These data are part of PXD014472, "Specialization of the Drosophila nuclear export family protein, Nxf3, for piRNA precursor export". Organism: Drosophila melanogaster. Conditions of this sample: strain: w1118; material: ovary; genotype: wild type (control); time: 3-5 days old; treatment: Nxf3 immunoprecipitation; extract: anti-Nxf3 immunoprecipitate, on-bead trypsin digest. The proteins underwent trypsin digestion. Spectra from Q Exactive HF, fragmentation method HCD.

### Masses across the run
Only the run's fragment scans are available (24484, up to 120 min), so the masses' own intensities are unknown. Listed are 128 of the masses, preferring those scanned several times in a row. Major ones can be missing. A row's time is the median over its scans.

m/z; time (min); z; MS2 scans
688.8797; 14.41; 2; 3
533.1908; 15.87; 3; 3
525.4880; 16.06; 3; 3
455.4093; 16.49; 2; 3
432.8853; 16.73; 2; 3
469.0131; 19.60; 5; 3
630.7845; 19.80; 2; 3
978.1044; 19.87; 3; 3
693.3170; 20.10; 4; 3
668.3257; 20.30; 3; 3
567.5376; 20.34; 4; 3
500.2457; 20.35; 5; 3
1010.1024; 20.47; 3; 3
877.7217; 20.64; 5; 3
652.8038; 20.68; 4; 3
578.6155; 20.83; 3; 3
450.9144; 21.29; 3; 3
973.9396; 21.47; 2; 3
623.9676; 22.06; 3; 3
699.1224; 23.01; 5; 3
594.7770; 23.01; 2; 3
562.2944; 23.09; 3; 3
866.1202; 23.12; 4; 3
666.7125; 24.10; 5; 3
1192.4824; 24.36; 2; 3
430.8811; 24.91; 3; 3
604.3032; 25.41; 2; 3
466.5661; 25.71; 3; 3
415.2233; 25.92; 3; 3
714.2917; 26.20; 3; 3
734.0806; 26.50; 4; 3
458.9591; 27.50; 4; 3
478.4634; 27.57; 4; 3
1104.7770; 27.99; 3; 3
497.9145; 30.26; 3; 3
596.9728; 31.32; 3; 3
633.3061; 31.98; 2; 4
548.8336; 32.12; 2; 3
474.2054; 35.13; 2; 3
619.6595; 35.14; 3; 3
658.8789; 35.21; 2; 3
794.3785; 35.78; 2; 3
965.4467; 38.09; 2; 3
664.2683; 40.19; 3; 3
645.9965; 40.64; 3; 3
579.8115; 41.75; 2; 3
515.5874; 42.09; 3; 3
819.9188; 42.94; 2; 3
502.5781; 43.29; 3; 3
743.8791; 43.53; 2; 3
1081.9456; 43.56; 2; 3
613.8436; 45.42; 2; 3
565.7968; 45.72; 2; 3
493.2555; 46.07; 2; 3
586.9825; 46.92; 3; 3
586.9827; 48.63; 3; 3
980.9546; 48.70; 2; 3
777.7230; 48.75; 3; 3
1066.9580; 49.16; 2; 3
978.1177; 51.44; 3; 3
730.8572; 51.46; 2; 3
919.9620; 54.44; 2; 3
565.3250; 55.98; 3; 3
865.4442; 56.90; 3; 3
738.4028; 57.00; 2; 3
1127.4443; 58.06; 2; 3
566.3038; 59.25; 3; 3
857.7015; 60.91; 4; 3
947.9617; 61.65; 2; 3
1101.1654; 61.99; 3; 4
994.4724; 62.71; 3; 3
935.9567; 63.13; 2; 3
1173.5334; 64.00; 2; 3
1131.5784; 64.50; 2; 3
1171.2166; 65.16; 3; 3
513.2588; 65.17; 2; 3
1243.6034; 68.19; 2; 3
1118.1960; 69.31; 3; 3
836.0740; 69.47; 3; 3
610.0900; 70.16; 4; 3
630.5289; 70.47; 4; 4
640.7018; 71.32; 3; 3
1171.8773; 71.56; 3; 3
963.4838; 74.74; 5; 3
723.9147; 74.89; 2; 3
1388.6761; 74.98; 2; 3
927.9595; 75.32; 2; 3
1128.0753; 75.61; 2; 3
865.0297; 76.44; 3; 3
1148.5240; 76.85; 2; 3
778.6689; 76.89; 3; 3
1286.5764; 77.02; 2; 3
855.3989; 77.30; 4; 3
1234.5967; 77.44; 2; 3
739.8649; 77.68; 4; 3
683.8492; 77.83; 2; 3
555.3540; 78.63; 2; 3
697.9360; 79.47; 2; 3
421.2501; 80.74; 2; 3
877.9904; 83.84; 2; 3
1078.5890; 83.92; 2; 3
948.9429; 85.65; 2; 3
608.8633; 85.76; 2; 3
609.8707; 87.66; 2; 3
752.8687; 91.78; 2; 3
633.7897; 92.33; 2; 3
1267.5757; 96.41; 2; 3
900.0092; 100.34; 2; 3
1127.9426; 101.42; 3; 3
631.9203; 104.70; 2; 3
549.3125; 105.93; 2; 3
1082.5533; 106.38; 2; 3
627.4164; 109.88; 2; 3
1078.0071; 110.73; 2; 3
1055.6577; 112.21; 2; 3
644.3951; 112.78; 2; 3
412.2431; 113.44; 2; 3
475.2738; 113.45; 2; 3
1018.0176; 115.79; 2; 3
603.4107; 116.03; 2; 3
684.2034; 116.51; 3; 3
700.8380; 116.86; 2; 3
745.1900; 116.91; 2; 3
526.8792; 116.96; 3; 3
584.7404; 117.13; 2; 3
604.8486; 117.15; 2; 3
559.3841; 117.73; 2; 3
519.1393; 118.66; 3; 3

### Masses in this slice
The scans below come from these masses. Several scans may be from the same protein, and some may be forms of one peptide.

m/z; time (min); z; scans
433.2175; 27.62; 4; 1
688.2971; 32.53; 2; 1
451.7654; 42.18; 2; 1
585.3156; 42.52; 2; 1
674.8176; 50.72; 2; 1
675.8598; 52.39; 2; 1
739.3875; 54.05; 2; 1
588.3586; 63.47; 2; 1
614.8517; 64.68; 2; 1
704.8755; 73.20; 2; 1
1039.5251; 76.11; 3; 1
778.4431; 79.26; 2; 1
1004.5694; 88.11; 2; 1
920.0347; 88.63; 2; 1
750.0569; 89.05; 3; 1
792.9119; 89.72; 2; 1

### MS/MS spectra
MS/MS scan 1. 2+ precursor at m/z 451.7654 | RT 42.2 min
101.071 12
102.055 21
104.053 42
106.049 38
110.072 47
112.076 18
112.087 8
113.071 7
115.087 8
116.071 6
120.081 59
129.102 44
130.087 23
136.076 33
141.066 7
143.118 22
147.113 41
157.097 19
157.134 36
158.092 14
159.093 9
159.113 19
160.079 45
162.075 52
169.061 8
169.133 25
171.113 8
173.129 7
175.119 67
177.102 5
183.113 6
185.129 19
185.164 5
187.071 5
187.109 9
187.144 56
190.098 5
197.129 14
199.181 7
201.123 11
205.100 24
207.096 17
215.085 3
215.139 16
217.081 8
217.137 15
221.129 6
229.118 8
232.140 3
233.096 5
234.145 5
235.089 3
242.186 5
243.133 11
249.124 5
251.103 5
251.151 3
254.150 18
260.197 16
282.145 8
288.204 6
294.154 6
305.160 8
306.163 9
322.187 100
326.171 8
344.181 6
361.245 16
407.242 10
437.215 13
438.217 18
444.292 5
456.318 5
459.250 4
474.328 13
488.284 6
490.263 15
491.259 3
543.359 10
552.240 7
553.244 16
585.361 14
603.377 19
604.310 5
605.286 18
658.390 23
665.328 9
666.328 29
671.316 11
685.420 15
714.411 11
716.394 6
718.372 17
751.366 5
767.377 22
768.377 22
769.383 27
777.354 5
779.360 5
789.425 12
Call: IMDVVGIR (0.90) / EGIELTLK (0.05)
The fragments do not clearly separate these candidates.
From: Protein purity of essence (poe, Q9VLT5)
Explained peaks for the leading candidate: {"104.053": "immonium M", "112.087": "immonium R-NH3", "158.092": "y1-NH3", "175.119": "y1", "217.137": "a2", "288.204": "y2", "444.292": "y4", "543.359": "y5", "658.390": "y6", "789.425": "y7"}

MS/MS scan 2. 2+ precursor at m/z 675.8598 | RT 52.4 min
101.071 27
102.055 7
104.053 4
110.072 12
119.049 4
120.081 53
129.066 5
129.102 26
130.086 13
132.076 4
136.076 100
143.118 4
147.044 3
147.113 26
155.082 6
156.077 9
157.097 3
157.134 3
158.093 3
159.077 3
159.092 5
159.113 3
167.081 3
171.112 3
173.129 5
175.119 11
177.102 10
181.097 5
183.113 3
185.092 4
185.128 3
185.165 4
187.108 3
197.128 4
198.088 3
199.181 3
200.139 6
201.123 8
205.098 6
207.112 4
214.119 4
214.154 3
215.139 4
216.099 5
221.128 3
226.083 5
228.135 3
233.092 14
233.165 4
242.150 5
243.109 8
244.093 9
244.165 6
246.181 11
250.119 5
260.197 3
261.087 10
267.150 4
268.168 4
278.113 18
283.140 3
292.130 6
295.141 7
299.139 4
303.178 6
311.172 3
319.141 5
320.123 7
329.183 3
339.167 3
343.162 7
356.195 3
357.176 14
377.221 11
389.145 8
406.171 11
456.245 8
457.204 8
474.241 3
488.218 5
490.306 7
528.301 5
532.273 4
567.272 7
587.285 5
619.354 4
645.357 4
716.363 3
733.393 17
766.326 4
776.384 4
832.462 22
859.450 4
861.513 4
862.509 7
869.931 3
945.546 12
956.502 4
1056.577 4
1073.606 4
Call: YNQLVNELMVK (0.99)
From: Protein purity of essence (poe, Q9VLT5)
Explained peaks: {"101.071": "immonium Q", "102.055": "immonium E", "104.053": "immonium M", "129.102": "y1-H2O", "130.086": "y1-NH3", "136.076": "immonium Y", "147.113": "y1", "246.181": "y2", "250.119": "a2", "261.087": "b2-NH3", "278.113": "b2", "339.167": "int NEL-H2O", "343.162": "int VNE", "356.195": "int NQL", "357.176": "int NEL", "377.221": "y3", "389.145": "b3-NH3", "406.171": "b3", "456.245": "int LVNE", "488.218": "int NELM", "490.306": "y4", "528.301": "y9-H2O++", "619.354": "y5", "716.363": "y6-NH3", "733.393": "y6", "832.462": "y7", "945.546": "y8", "1056.577": "y9-NH3", "1073.606": "y9"}

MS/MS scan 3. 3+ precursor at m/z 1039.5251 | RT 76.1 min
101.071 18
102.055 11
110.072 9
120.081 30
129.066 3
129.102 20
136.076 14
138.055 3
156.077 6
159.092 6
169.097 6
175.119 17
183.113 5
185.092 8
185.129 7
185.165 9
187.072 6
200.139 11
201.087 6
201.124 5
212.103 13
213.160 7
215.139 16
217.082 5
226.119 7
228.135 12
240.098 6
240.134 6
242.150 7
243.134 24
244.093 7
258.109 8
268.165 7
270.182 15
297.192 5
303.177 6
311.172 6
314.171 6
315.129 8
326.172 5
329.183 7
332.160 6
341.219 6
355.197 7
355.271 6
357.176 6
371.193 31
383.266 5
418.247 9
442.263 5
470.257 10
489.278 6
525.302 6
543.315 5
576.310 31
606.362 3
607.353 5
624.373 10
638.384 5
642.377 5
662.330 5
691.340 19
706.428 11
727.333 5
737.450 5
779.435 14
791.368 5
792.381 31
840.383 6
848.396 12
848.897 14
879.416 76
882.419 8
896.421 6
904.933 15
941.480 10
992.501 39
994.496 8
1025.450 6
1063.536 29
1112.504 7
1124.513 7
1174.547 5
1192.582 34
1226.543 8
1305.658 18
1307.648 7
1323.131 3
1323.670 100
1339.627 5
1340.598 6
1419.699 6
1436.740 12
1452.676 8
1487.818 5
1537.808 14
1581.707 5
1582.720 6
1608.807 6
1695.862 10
Call: LEQVSSDEHVGSLAENLLEALSTDSATAAR picked at isotope +3 (0.99)
From: Protein purity of essence (poe, Q9VLT5)
Explained peaks: {"101.071": "immonium Q", "102.055": "immonium E", "110.072": "immonium H", "175.119": "y1", "183.113": "int SL-H2O", "185.129": "int LA", "200.139": "int QV-CO", "201.087": "int AE", "201.124": "int SL", "215.139": "a2", "217.082": "int TD", "228.135": "int QV", "240.098": "int EQ-H2O", "243.134": "b2", "244.093": "int EN", "258.109": "int EQ", "314.171": "int LAE", "315.129": "int AEN", "329.183": "int GSLA", "341.219": "int NLL", "357.176": "int EQV", "371.193": "b3", "418.247": "y4", "442.263": "a4", "470.257": "b4", "489.278": "y5", "576.310": "y6", "691.340": "y7", "791.368": "b15++", "792.381": "y8", "848.396": "b16++", "848.897": "b16++ iso1", "879.416": "y9", "896.421": "b17-NH3++", "904.933": "b17++", "992.501": "y10", "1025.450": "b9", "1063.536": "y11", "1124.513": "b10", "1192.582": "y12", "1305.658": "y13", "1339.627": "b26-H2O++", "1452.676": "b14"}

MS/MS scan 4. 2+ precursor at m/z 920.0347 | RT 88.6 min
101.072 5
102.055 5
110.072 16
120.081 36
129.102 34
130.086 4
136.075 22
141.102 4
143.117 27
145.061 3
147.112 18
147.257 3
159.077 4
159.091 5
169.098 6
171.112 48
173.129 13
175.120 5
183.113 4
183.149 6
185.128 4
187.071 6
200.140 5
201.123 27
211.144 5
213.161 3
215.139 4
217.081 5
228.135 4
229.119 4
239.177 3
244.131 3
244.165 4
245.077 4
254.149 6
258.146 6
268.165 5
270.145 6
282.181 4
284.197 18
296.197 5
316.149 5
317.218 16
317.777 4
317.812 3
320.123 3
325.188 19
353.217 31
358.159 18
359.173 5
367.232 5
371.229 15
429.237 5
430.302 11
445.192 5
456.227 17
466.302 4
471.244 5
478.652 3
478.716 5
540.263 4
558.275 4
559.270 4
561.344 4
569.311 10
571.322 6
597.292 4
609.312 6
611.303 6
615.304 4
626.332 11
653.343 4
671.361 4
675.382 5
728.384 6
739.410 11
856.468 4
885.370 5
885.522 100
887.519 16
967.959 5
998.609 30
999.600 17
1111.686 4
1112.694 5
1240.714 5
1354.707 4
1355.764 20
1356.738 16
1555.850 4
Call: AVLSLDELLPLNMIGIK (0.99)
From: T-complex protein 1 subunit eta (CCT7, Q9VHL2)
Explained peaks: {"102.055": "immonium E", "129.102": "y1-H2O", "130.086": "y1-NH3", "143.117": "a2", "147.112": "y1", "171.112": "b2", "173.129": "int LS-CO", "183.113": "int LS-H2O", "183.149": "int LP-CO", "200.140": "int LN-CO", "201.123": "int LS", "211.144": "int LP", "213.161": "int VL", "217.081": "int DE-CO", "228.135": "int LN", "229.119": "int LD", "245.077": "int DE", "284.197": "b3", "316.149": "int SLD", "317.218": "y3", "325.188": "int PLN", "353.217": "b4-H2O", "358.159": "int LDE", "359.173": "int LNM", "371.229": "b4", "429.237": "int LSLD", "430.302": "y4", "445.192": "int SLDE", "456.227": "int PLNM", "466.302": "b5-H2O", "471.244": "int LDEL", "561.344": "y5", "569.311": "int PLNMI", "626.332": "int PLNMIG", "675.382": "y6", "728.384": "b7", "885.522": "y8", "998.609": "y9", "1111.686": "y10", "1112.694": "y10 iso1", "1355.764": "y12"}

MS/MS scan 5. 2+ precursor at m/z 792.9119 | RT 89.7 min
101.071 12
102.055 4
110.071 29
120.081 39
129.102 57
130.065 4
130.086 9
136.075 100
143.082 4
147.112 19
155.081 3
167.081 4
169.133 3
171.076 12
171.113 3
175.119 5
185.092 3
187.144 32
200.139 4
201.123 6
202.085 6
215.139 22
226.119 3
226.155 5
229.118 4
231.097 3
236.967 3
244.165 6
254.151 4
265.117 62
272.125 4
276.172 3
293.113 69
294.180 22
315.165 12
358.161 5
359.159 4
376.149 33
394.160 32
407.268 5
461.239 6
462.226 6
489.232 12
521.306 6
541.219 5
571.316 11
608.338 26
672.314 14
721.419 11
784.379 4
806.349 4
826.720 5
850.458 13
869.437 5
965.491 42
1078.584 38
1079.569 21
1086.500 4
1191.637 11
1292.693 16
Call: YETLLDELSNIFK (0.99)
From: AMP deaminase (AMPdeam, X2JEY5)
Explained peaks: {"102.055": "immonium E", "120.081": "immonium F", "129.102": "y1-H2O", "130.086": "y1-NH3", "136.075": "immonium Y", "147.112": "y1", "187.144": "int TL-CO", "201.123": "int LS", "215.139": "int TL", "229.118": "int LD", "231.097": "int ET", "265.117": "a2", "276.172": "y2-H2O", "293.113": "b2", "294.180": "y2", "315.165": "int LSN", "358.161": "int LDE", "376.149": "b3-H2O", "394.160": "b3", "407.268": "y3", "489.232": "b4-H2O", "521.306": "y4", "608.338": "y5", "721.419": "y6", "850.458": "y7", "965.491": "y8", "1078.584": "y9", "1292.693": "y11"}

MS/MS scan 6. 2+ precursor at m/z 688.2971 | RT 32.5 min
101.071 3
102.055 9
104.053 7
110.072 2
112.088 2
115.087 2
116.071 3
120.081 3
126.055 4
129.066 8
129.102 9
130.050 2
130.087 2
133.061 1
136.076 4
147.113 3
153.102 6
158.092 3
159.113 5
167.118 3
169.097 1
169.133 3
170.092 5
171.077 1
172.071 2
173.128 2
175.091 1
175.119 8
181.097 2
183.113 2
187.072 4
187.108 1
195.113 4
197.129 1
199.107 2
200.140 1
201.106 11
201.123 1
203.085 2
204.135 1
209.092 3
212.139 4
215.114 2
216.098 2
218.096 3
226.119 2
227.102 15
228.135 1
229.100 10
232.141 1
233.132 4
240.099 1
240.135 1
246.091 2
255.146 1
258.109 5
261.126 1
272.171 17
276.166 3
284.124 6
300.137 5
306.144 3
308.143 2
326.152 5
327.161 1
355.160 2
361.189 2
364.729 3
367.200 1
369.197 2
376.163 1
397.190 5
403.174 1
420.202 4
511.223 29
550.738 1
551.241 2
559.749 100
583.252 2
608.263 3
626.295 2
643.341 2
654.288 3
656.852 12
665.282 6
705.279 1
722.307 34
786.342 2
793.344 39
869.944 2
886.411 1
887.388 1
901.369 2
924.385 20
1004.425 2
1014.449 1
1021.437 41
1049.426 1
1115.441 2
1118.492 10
Call: AGEPPMAGGGMGMGR (0.99)
From: T-complex protein 1 subunit eta (CCT7, Q9VHL2)
Explained peaks: {"101.071": "a2", "102.055": "immonium E", "104.053": "immonium M", "112.088": "immonium R-NH3", "129.066": "b2", "158.092": "y1-NH3", "167.118": "int PP-CO", "172.071": "int GGG", "175.091": "int MA-CO", "175.119": "y1", "187.072": "int GE", "195.113": "int PP", "199.107": "int EP-CO", "201.106": "int PM-CO", "203.085": "int MA", "209.092": "int EP-H2O", "215.114": "y2-NH3", "227.102": "int EP", "229.100": "int PM", "232.141": "y2", "240.099": "b3-H2O", "246.091": "int GGM", "258.109": "b3", "284.124": "int GEP", "300.137": "int PMA", "326.152": "int PPM", "355.160": "b4", "397.190": "int PPMA", "403.174": "y4-NH3", "420.202": "y4", "511.223": "y11++", "551.241": "y5", "559.749": "y12++", "583.252": "b6", "608.263": "y6", "626.295": "a7", "654.288": "b7", "665.282": "y7", "705.279": "y8-NH3", "722.307": "y8", "793.344": "y9", "924.385": "y10", "1021.437": "y11", "1118.492": "y12"}

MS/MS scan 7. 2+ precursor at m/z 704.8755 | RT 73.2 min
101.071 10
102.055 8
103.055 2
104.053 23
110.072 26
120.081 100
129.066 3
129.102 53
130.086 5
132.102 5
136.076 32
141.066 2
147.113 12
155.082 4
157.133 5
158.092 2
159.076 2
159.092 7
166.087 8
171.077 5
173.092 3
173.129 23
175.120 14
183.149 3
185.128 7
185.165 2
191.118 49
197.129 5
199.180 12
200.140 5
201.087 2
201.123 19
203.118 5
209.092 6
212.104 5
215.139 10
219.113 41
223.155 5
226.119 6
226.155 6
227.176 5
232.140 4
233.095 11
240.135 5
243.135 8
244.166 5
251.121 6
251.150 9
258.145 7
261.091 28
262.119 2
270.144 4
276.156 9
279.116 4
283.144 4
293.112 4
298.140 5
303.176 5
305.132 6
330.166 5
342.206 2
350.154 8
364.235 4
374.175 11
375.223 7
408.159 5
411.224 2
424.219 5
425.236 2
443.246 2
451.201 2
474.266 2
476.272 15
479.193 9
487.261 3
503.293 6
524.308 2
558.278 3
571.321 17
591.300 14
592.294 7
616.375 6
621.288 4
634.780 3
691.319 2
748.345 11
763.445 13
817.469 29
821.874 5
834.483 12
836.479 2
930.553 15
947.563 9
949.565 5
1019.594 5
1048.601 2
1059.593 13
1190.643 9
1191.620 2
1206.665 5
Call: AFMEILIDTVEK (0.99)
From: Protein purity of essence (poe, Q9VLT5)
Explained peaks: {"102.055": "immonium E", "104.053": "immonium M", "120.081": "immonium F", "129.102": "y1-H2O", "130.086": "y1-NH3", "147.113": "y1", "191.118": "a2", "219.113": "b2", "258.145": "y2-H2O", "276.156": "y2", "330.166": "int IDT", "342.206": "int LID", "350.154": "b3", "374.175": "int MEI", "375.223": "y3", "408.159": "int FME", "451.201": "a4", "476.272": "y4", "479.193": "b4", "487.261": "int MEIL", "591.300": "y5", "817.469": "y7", "930.553": "y8", "1059.593": "y9", "1190.643": "y10"}

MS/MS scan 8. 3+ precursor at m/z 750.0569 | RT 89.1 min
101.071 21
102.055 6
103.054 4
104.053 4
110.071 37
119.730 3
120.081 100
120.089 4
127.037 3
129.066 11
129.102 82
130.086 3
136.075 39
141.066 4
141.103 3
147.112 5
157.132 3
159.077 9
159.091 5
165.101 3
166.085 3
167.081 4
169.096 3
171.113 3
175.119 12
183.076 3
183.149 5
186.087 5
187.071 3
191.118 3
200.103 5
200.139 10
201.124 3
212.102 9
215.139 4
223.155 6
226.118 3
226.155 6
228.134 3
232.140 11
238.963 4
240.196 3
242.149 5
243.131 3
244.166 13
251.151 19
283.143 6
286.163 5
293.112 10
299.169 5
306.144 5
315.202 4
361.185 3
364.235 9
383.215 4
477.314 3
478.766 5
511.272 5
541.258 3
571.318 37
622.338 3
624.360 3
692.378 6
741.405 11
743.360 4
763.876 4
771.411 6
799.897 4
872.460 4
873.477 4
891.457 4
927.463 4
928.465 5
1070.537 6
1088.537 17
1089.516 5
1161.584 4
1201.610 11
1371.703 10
Call: TGFAQMIQGLLSETFLQAHR (0.99)
From: DNA replication licensing factor Mcm7 (Mcm7, Q9XYU0)
Explained peaks: {"101.071": "immonium Q", "102.055": "immonium E", "104.053": "immonium M", "110.071": "immonium H", "120.081": "immonium F", "141.066": "b2-H2O", "159.077": "b2", "175.119": "y1", "299.169": "int IQG", "306.144": "b3", "383.215": "y3", "511.272": "y4", "624.360": "y5", "741.405": "y13-H2O++", "771.411": "y6", "872.460": "y7", "1070.537": "y9-H2O", "1088.537": "y9", "1201.610": "y10"}

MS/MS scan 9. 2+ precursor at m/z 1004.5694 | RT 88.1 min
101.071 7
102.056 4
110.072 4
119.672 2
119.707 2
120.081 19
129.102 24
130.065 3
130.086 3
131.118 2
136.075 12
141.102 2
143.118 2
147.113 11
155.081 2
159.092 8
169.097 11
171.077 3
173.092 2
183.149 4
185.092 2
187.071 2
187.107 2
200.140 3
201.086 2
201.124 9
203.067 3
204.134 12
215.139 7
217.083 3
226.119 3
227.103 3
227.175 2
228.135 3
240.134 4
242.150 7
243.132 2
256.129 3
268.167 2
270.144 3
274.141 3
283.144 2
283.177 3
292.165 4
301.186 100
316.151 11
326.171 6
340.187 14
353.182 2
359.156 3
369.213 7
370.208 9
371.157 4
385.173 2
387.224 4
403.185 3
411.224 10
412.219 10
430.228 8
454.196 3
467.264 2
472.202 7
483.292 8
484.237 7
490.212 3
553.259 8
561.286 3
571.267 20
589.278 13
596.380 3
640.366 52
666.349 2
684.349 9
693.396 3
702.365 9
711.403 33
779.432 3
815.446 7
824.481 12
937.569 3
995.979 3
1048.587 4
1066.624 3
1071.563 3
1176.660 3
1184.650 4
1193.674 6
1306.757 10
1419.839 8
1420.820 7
Call: SDLSSVILQQLIAPLEPGK (0.99)
From: Protein purity of essence (poe, Q9VLT5)
Explained peaks: {"101.071": "immonium Q", "102.056": "immonium E", "129.102": "y1-H2O", "130.086": "y1-NH3", "141.102": "int AP-CO", "147.113": "y1", "155.081": "int PG", "169.097": "int AP", "187.107": "y2-NH3", "201.124": "int LS", "203.067": "b2", "204.134": "y2", "215.139": "int LE-CO", "227.103": "int EP", "227.175": "int IL", "242.150": "int LQ", "243.132": "int LE", "256.129": "int SSV-H2O", "274.141": "int SSV", "283.177": "y3-H2O", "301.186": "y3", "316.151": "b3", "340.187": "int PLE", "370.208": "int LQQ", "385.173": "b4-H2O", "387.224": "int LSSV", "403.185": "b4", "411.224": "int APLE", "412.219": "y4-H2O", "430.228": "y4", "472.202": "b5-H2O", "483.292": "int ILQQ", "490.212": "b5", "561.286": "a6", "571.267": "b6-H2O", "589.278": "b6", "640.366": "y6", "684.349": "b7-H2O", "693.396": "y7-H2O", "702.365": "b7", "711.403": "y7", "815.446": "b8", "824.481": "y8", "937.569": "y9", "1048.587": "y10-NH3", "1071.563": "b10", "1176.660": "y11-NH3", "1184.650": "b11", "1193.674": "y11", "1306.757": "y12", "1419.839": "y13"}

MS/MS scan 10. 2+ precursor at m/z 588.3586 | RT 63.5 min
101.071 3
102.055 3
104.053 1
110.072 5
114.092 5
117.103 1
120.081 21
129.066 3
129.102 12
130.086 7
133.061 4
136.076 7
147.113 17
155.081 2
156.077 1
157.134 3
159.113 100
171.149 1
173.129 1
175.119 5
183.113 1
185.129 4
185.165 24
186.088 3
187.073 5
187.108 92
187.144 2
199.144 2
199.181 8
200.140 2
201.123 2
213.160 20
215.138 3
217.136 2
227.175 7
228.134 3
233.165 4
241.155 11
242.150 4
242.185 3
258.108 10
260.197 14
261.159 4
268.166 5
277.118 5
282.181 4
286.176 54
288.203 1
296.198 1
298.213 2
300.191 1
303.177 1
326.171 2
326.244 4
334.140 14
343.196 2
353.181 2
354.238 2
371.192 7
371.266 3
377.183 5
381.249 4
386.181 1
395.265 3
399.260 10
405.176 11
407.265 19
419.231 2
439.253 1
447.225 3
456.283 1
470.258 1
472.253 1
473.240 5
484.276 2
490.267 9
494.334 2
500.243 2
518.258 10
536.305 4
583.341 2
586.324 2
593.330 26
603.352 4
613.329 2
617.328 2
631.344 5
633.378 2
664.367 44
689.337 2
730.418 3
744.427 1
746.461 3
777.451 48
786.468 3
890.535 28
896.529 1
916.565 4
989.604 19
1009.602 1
Call: SVVLLAGEFLK (0.99)
From: T-complex protein 1 subunit eta (CCT7, Q9VHL2)
Explained peaks: {"101.071": "int AG-CO", "102.055": "immonium E", "120.081": "immonium F", "129.066": "int AG", "129.102": "y1-H2O", "130.086": "y1-NH3", "147.113": "y1", "157.134": "int LA-CO", "159.113": "a2", "171.149": "int VV-CO", "185.129": "int LA", "185.165": "int VL-CO", "187.073": "int GE", "187.108": "b2", "199.144": "int VV", "199.181": "int LL-CO", "213.160": "int VL", "227.175": "int LL", "233.165": "int FL-CO", "242.150": "int LAG", "242.185": "y2-H2O", "258.108": "int AGE", "260.197": "y2", "261.159": "int FL", "268.166": "b3-H2O", "277.118": "int EF", "286.176": "b3", "298.213": "int LLA", "326.244": "int VLL", "334.140": "int GEF", "371.192": "int LAGE", "371.266": "a4", "381.249": "b4-H2O", "399.260": "b4", "405.176": "int AGEF", "407.265": "y3", "447.225": "int GEFL", "494.334": "b5-H2O", "536.305": "y4", "593.330": "y5", "664.367": "y6", "777.451": "y7", "890.535": "y8", "989.604": "y9"}

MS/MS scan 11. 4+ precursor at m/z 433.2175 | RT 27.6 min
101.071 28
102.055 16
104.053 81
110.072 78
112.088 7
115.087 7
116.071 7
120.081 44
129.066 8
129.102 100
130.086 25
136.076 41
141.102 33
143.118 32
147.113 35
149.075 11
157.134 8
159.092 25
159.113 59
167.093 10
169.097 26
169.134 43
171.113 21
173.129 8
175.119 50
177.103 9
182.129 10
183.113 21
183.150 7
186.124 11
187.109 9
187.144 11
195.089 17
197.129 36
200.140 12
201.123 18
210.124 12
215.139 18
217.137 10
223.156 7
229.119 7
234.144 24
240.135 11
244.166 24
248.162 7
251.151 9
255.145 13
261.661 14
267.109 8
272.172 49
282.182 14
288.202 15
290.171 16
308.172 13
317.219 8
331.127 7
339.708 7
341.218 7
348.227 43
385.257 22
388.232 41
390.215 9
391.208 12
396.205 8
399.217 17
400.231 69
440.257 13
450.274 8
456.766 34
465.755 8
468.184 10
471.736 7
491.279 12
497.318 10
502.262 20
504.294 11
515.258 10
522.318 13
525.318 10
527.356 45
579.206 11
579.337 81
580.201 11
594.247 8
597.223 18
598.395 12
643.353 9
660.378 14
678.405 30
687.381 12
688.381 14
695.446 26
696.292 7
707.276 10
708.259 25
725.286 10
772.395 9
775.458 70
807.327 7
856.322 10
Call: MQEHSDQVPVGHIPR (0.99)
From: DNA replication licensing factor Mcm7 (Mcm7, Q9XYU0)
Explained peaks: {"101.071": "immonium Q", "102.055": "immonium E", "104.053": "immonium M", "110.072": "immonium H", "112.088": "immonium R-NH3", "175.119": "y1", "255.145": "y2-NH3", "261.661": "y4++", "272.172": "y2", "290.171": "y5++", "308.172": "int GHI", "331.127": "int SDQ", "339.708": "y6++", "385.257": "y3", "388.232": "y7++", "391.208": "int PVGH", "468.184": "int HSDQ", "504.294": "int PVGHI", "522.318": "y4", "579.337": "y5", "678.405": "y6", "775.458": "y7", "856.322": "b7"}

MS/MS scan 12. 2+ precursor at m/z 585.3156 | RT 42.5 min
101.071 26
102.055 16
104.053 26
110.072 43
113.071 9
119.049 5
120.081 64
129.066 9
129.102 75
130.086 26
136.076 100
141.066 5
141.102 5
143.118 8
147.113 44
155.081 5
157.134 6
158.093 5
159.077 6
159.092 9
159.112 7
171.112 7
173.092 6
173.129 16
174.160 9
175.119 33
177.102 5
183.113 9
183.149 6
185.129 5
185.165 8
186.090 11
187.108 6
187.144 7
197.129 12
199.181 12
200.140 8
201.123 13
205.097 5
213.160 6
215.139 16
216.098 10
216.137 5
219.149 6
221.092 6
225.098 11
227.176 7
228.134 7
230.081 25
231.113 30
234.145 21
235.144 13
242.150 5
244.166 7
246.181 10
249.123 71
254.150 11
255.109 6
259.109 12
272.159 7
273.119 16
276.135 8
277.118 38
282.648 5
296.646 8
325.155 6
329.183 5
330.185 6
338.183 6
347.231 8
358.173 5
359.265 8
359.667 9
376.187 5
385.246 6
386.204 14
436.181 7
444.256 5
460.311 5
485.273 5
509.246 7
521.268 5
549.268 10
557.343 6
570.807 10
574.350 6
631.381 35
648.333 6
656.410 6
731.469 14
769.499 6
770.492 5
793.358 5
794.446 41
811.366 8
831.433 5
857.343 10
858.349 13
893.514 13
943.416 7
Call: EFVYGSQLVK (0.99)
From: DNA replication licensing factor Mcm7 (Mcm7, Q9XYU0)
Explained peaks: {"101.071": "immonium Q", "102.055": "a1", "120.081": "immonium F", "129.102": "y1-H2O", "130.086": "y1-NH3", "136.076": "immonium Y", "147.113": "y1", "246.181": "y2", "249.123": "a2", "255.109": "int GSQ-H2O", "259.109": "b2-H2O", "273.119": "int GSQ", "277.118": "b2", "329.183": "int SQL", "358.173": "b3-H2O", "359.265": "y3", "376.187": "b3", "386.204": "int GSQL", "436.181": "int YGSQ", "574.350": "y5", "631.381": "y6", "793.358": "b7-H2O", "794.446": "y7", "811.366": "b7", "893.514": "y8"}
Probable second peptide in the scan: GGANVLVLAPTR [z=2] - y1 175.119, y4 444.256, y5 557.343, y6 656.410, y7 769.499

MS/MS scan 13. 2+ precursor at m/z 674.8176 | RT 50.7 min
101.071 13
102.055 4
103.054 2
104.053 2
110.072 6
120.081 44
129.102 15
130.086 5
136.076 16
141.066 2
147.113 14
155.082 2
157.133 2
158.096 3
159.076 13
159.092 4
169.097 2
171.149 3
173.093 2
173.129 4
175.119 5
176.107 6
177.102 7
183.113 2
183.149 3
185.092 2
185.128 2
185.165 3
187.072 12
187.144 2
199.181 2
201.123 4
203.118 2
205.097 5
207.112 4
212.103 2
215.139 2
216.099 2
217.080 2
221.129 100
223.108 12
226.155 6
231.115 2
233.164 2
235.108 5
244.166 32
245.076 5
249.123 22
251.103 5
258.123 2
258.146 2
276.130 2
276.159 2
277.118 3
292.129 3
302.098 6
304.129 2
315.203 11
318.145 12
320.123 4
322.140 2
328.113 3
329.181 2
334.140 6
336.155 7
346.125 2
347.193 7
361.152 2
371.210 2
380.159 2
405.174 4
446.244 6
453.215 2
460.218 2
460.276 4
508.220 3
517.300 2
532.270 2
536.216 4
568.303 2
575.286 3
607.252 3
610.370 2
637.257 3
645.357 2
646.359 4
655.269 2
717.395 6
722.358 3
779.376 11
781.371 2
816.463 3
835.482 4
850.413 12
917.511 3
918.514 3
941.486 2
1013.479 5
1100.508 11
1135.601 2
Call: TFSYAGFEMAPK (0.99)
From: T-complex protein 1 subunit eta (CCT7, Q9VHL2)
Explained peaks: {"102.055": "immonium E", "104.053": "immonium M", "120.081": "immonium F", "129.102": "y1-H2O", "130.086": "y1-NH3", "136.076": "immonium Y", "147.113": "y1", "169.097": "int AP", "177.102": "int GF-CO", "205.097": "int GF", "207.112": "int FS-CO", "221.129": "a2", "223.108": "int SY-CO", "226.155": "y2-H2O", "231.115": "b2-H2O", "235.108": "int FS", "244.166": "y2", "249.123": "b2", "251.103": "int SY", "277.118": "int FE", "292.129": "int YAG", "304.129": "int SYA-H2O", "315.203": "y3", "318.145": "b3-H2O", "322.140": "int SYA", "334.140": "int GFE", "336.155": "b3", "405.174": "int AGFE", "446.244": "y4", "575.286": "y5", "722.358": "y6", "779.376": "y7", "850.413": "y8", "1013.479": "y9", "1100.508": "y10"}

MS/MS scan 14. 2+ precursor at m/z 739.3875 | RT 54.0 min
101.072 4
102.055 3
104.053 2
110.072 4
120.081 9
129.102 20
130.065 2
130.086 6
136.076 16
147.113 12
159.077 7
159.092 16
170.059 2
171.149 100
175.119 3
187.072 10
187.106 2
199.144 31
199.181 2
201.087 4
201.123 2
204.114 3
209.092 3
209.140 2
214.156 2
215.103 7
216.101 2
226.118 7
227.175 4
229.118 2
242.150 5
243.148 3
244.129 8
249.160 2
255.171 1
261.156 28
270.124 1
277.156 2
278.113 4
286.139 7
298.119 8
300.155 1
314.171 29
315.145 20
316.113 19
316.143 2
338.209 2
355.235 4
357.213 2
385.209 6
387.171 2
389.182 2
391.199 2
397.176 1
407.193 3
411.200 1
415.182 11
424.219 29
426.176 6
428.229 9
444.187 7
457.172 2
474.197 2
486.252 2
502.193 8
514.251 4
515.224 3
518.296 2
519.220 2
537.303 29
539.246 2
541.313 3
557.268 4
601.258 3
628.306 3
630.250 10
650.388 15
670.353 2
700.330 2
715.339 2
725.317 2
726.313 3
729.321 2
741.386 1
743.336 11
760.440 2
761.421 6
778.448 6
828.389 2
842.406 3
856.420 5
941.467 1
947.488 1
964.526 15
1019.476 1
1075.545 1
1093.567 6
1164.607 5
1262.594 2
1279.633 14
Call: VVDAEWQILYNK (0.99)
From: T-complex protein 1 subunit eta (CCT7, Q9VHL2)
Explained peaks: {"101.072": "immonium Q", "102.055": "immonium E", "129.102": "y1-H2O", "130.086": "y1-NH3", "136.076": "immonium Y", "147.113": "y1", "159.077": "int DA-CO", "159.092": "immonium W", "171.149": "a2", "187.072": "int DA", "187.106": "int VD-CO", "199.144": "b2", "199.181": "int IL-CO", "201.087": "int AE", "214.156": "int QI-CO", "215.103": "int VD", "227.175": "int IL", "242.150": "int QI", "244.129": "y2-NH3", "249.160": "int LY-CO", "261.156": "y2", "277.156": "int LY", "278.113": "int YN", "286.139": "int VDA", "314.171": "b3", "315.145": "int WQ", "316.113": "int DAE", "355.235": "int QIL", "357.213": "a4", "385.209": "b4", "391.199": "int LYN", "407.193": "y3-NH3", "415.182": "int VDAE", "424.219": "y3", "426.176": "int EWQ-H2O", "428.229": "int WQI", "444.187": "int EWQ", "486.252": "a5", "502.193": "int DAEW", "514.251": "b5", "515.224": "int AEWQ", "518.296": "int QILY", "537.303": "y4", "541.313": "int WQIL", "557.268": "int EWQI", "650.388": "y5", "700.330": "b6", "761.421": "y6-NH3", "778.448": "y6", "828.389": "b7", "941.467": "b8", "964.526": "y7", "1093.567": "y8", "1164.607": "y9", "1262.594": "y10-NH3", "1279.633": "y10"}

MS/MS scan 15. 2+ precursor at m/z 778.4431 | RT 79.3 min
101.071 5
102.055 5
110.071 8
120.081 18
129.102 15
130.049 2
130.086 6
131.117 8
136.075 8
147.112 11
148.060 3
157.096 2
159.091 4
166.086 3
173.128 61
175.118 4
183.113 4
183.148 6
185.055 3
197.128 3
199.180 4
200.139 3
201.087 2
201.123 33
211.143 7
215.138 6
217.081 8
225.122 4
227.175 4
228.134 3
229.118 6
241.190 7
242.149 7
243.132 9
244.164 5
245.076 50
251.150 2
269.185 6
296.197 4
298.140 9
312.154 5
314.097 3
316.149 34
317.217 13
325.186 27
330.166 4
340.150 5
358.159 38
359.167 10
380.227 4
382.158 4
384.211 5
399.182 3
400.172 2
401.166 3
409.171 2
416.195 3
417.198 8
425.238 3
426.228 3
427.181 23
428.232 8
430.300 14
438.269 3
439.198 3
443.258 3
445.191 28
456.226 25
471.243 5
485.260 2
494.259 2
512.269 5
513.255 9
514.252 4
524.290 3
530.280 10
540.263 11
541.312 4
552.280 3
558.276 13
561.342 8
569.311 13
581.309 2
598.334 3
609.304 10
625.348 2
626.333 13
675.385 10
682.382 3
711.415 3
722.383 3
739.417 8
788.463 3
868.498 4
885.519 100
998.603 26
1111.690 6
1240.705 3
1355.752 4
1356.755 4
Against scan 4, the neutral mass is about 283.18 Da lighter. The peaks in common include that scan's y3, y4, y5, y6, y8, y9, y10 and y12. Moved by the same mass: that scan's b7 to 445.191 (b4 here).
Call: SLDELLPLNMIGIK (0.99)
From: T-complex protein 1 subunit eta (CCT7, Q9VHL2)
Explained peaks: {"102.055": "immonium E", "129.102": "y1-H2O", "130.086": "y1-NH3", "147.112": "y1", "173.128": "a2", "183.113": "b2-H2O", "183.148": "int LP-CO", "199.180": "int LL-CO", "200.139": "int LN-CO", "201.123": "b2", "211.143": "int LP", "215.138": "int EL-CO", "217.081": "int DE-CO", "225.122": "int EL-H2O", "227.175": "int LL", "228.134": "int LN", "229.118": "int LD", "243.132": "int EL", "245.076": "int DE", "298.140": "b3-H2O", "316.149": "b3", "317.217": "y3", "325.186": "int PLN", "340.150": "int LDE-H2O", "358.159": "int LDE", "416.195": "int NMIG", "417.198": "a4", "427.181": "b4-H2O", "430.300": "y4", "438.269": "int LPLN", "445.191": "b4", "456.226": "int PLNM", "471.243": "int LDEL", "530.280": "a5", "540.263": "b5-H2O", "558.276": "b5", "561.342": "y5", "569.311": "int PLNMI", "626.333": "int PLNMIG", "675.385": "y6", "788.463": "y7", "868.498": "y8-NH3", "885.519": "y8", "998.603": "y9", "1111.690": "y10", "1355.752": "y12", "1356.755": "y12 iso1"}

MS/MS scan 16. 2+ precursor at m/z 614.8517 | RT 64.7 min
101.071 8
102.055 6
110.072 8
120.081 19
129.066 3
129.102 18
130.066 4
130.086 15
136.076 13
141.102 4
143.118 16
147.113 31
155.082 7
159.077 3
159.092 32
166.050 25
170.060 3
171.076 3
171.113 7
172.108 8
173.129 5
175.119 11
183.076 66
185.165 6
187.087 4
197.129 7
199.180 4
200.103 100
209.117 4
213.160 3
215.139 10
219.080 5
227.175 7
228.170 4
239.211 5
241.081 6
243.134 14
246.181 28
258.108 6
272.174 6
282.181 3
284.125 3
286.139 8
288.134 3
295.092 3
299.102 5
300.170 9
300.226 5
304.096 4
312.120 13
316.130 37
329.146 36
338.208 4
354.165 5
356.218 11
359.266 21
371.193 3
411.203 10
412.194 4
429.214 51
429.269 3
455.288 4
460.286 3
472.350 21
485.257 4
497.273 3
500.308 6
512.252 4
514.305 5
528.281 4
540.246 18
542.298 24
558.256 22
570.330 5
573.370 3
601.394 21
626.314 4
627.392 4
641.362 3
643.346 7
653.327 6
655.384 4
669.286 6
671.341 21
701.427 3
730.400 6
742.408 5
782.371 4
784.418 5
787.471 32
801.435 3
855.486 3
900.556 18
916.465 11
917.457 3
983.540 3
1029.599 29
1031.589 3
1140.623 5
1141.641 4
Call: AQELWELIVK (0.99)
From: Troponin T, skeletal muscle (up, P19351)
Explained peaks: {"101.071": "immonium Q", "102.055": "immonium E", "129.102": "y1-H2O", "130.086": "y1-NH3", "147.113": "y1", "159.092": "immonium W", "172.108": "a2", "183.076": "b2-NH3", "185.165": "int IV-CO", "199.180": "int LI-CO", "200.103": "b2", "213.160": "int IV", "215.139": "int EL-CO", "227.175": "int LI", "228.170": "y2-H2O", "243.134": "int EL", "246.181": "y2", "258.108": "int QE", "272.174": "int LW-CO", "288.134": "int WE-CO", "300.170": "int LW", "312.120": "b3-NH3", "316.130": "int WE", "329.146": "b3", "338.208": "int ELI-H2O", "356.218": "int ELI", "359.266": "y3", "371.193": "int QEL", "411.203": "int ELW-H2O", "429.214": "int ELW", "455.288": "int ELIV", "472.350": "y4", "542.298": "int LWEL", "558.256": "int ELWE", "570.330": "y9-H2O++", "601.394": "y5", "787.471": "y6", "900.556": "y7", "1029.599": "y8", "1140.623": "y9-NH3"}

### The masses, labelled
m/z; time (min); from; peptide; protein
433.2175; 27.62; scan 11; MQEHSDQVPVGHIPR; Mcm7
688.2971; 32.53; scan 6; AGEPPMAGGGMGMGR; CCT7
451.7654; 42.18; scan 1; IMDVVGIR; poe
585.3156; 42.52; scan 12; EFVYGSQLVK; Mcm7
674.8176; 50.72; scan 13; TFSYAGFEMAPK; CCT7
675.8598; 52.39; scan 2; YNQLVNELMVK; poe
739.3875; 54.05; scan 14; VVDAEWQILYNK; CCT7
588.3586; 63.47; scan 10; SVVLLAGEFLK; CCT7
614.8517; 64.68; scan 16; AQELWELIVK; up
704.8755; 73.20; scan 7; AFMEILIDTVEK; poe
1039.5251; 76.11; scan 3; LEQVSSDEHVGSLAENLLEALSTDSATAAR picked at isotope +3; poe
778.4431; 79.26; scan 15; SLDELLPLNMIGIK; CCT7
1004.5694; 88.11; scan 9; SDLSSVILQQLIAPLEPGK; poe
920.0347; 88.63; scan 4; AVLSLDELLPLNMIGIK; CCT7
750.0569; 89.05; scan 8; TGFAQMIQGLLSETFLQAHR; Mcm7
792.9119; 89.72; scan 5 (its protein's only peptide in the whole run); YETLLDELSNIFK; AMPdeam (rests on one peptide)

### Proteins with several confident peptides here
- Scans 1, 2, 3, 7 and 9: 5 peptides of Protein purity of essence (poe, Q9VLT5). These scans cover residues 177-195, 1192-1202, 2341-2348, 4434-4445 and 4879-4908 of its 5322 residues.
- Scans 4, 6, 10, 13, 14 and 15: 6 peptides of T-complex protein 1 subunit eta (CCT7, Q9VHL2). These scans cover residues 95-105, 181-197, 218-229, 265-276 and 524-538 of its 544 residues.
- Scans 8, 11 and 12: 3 peptides of DNA replication licensing factor Mcm7 (Mcm7, Q9XYU0). These scans cover residues 30-39, 237-251 and 283-302 of its 720 residues.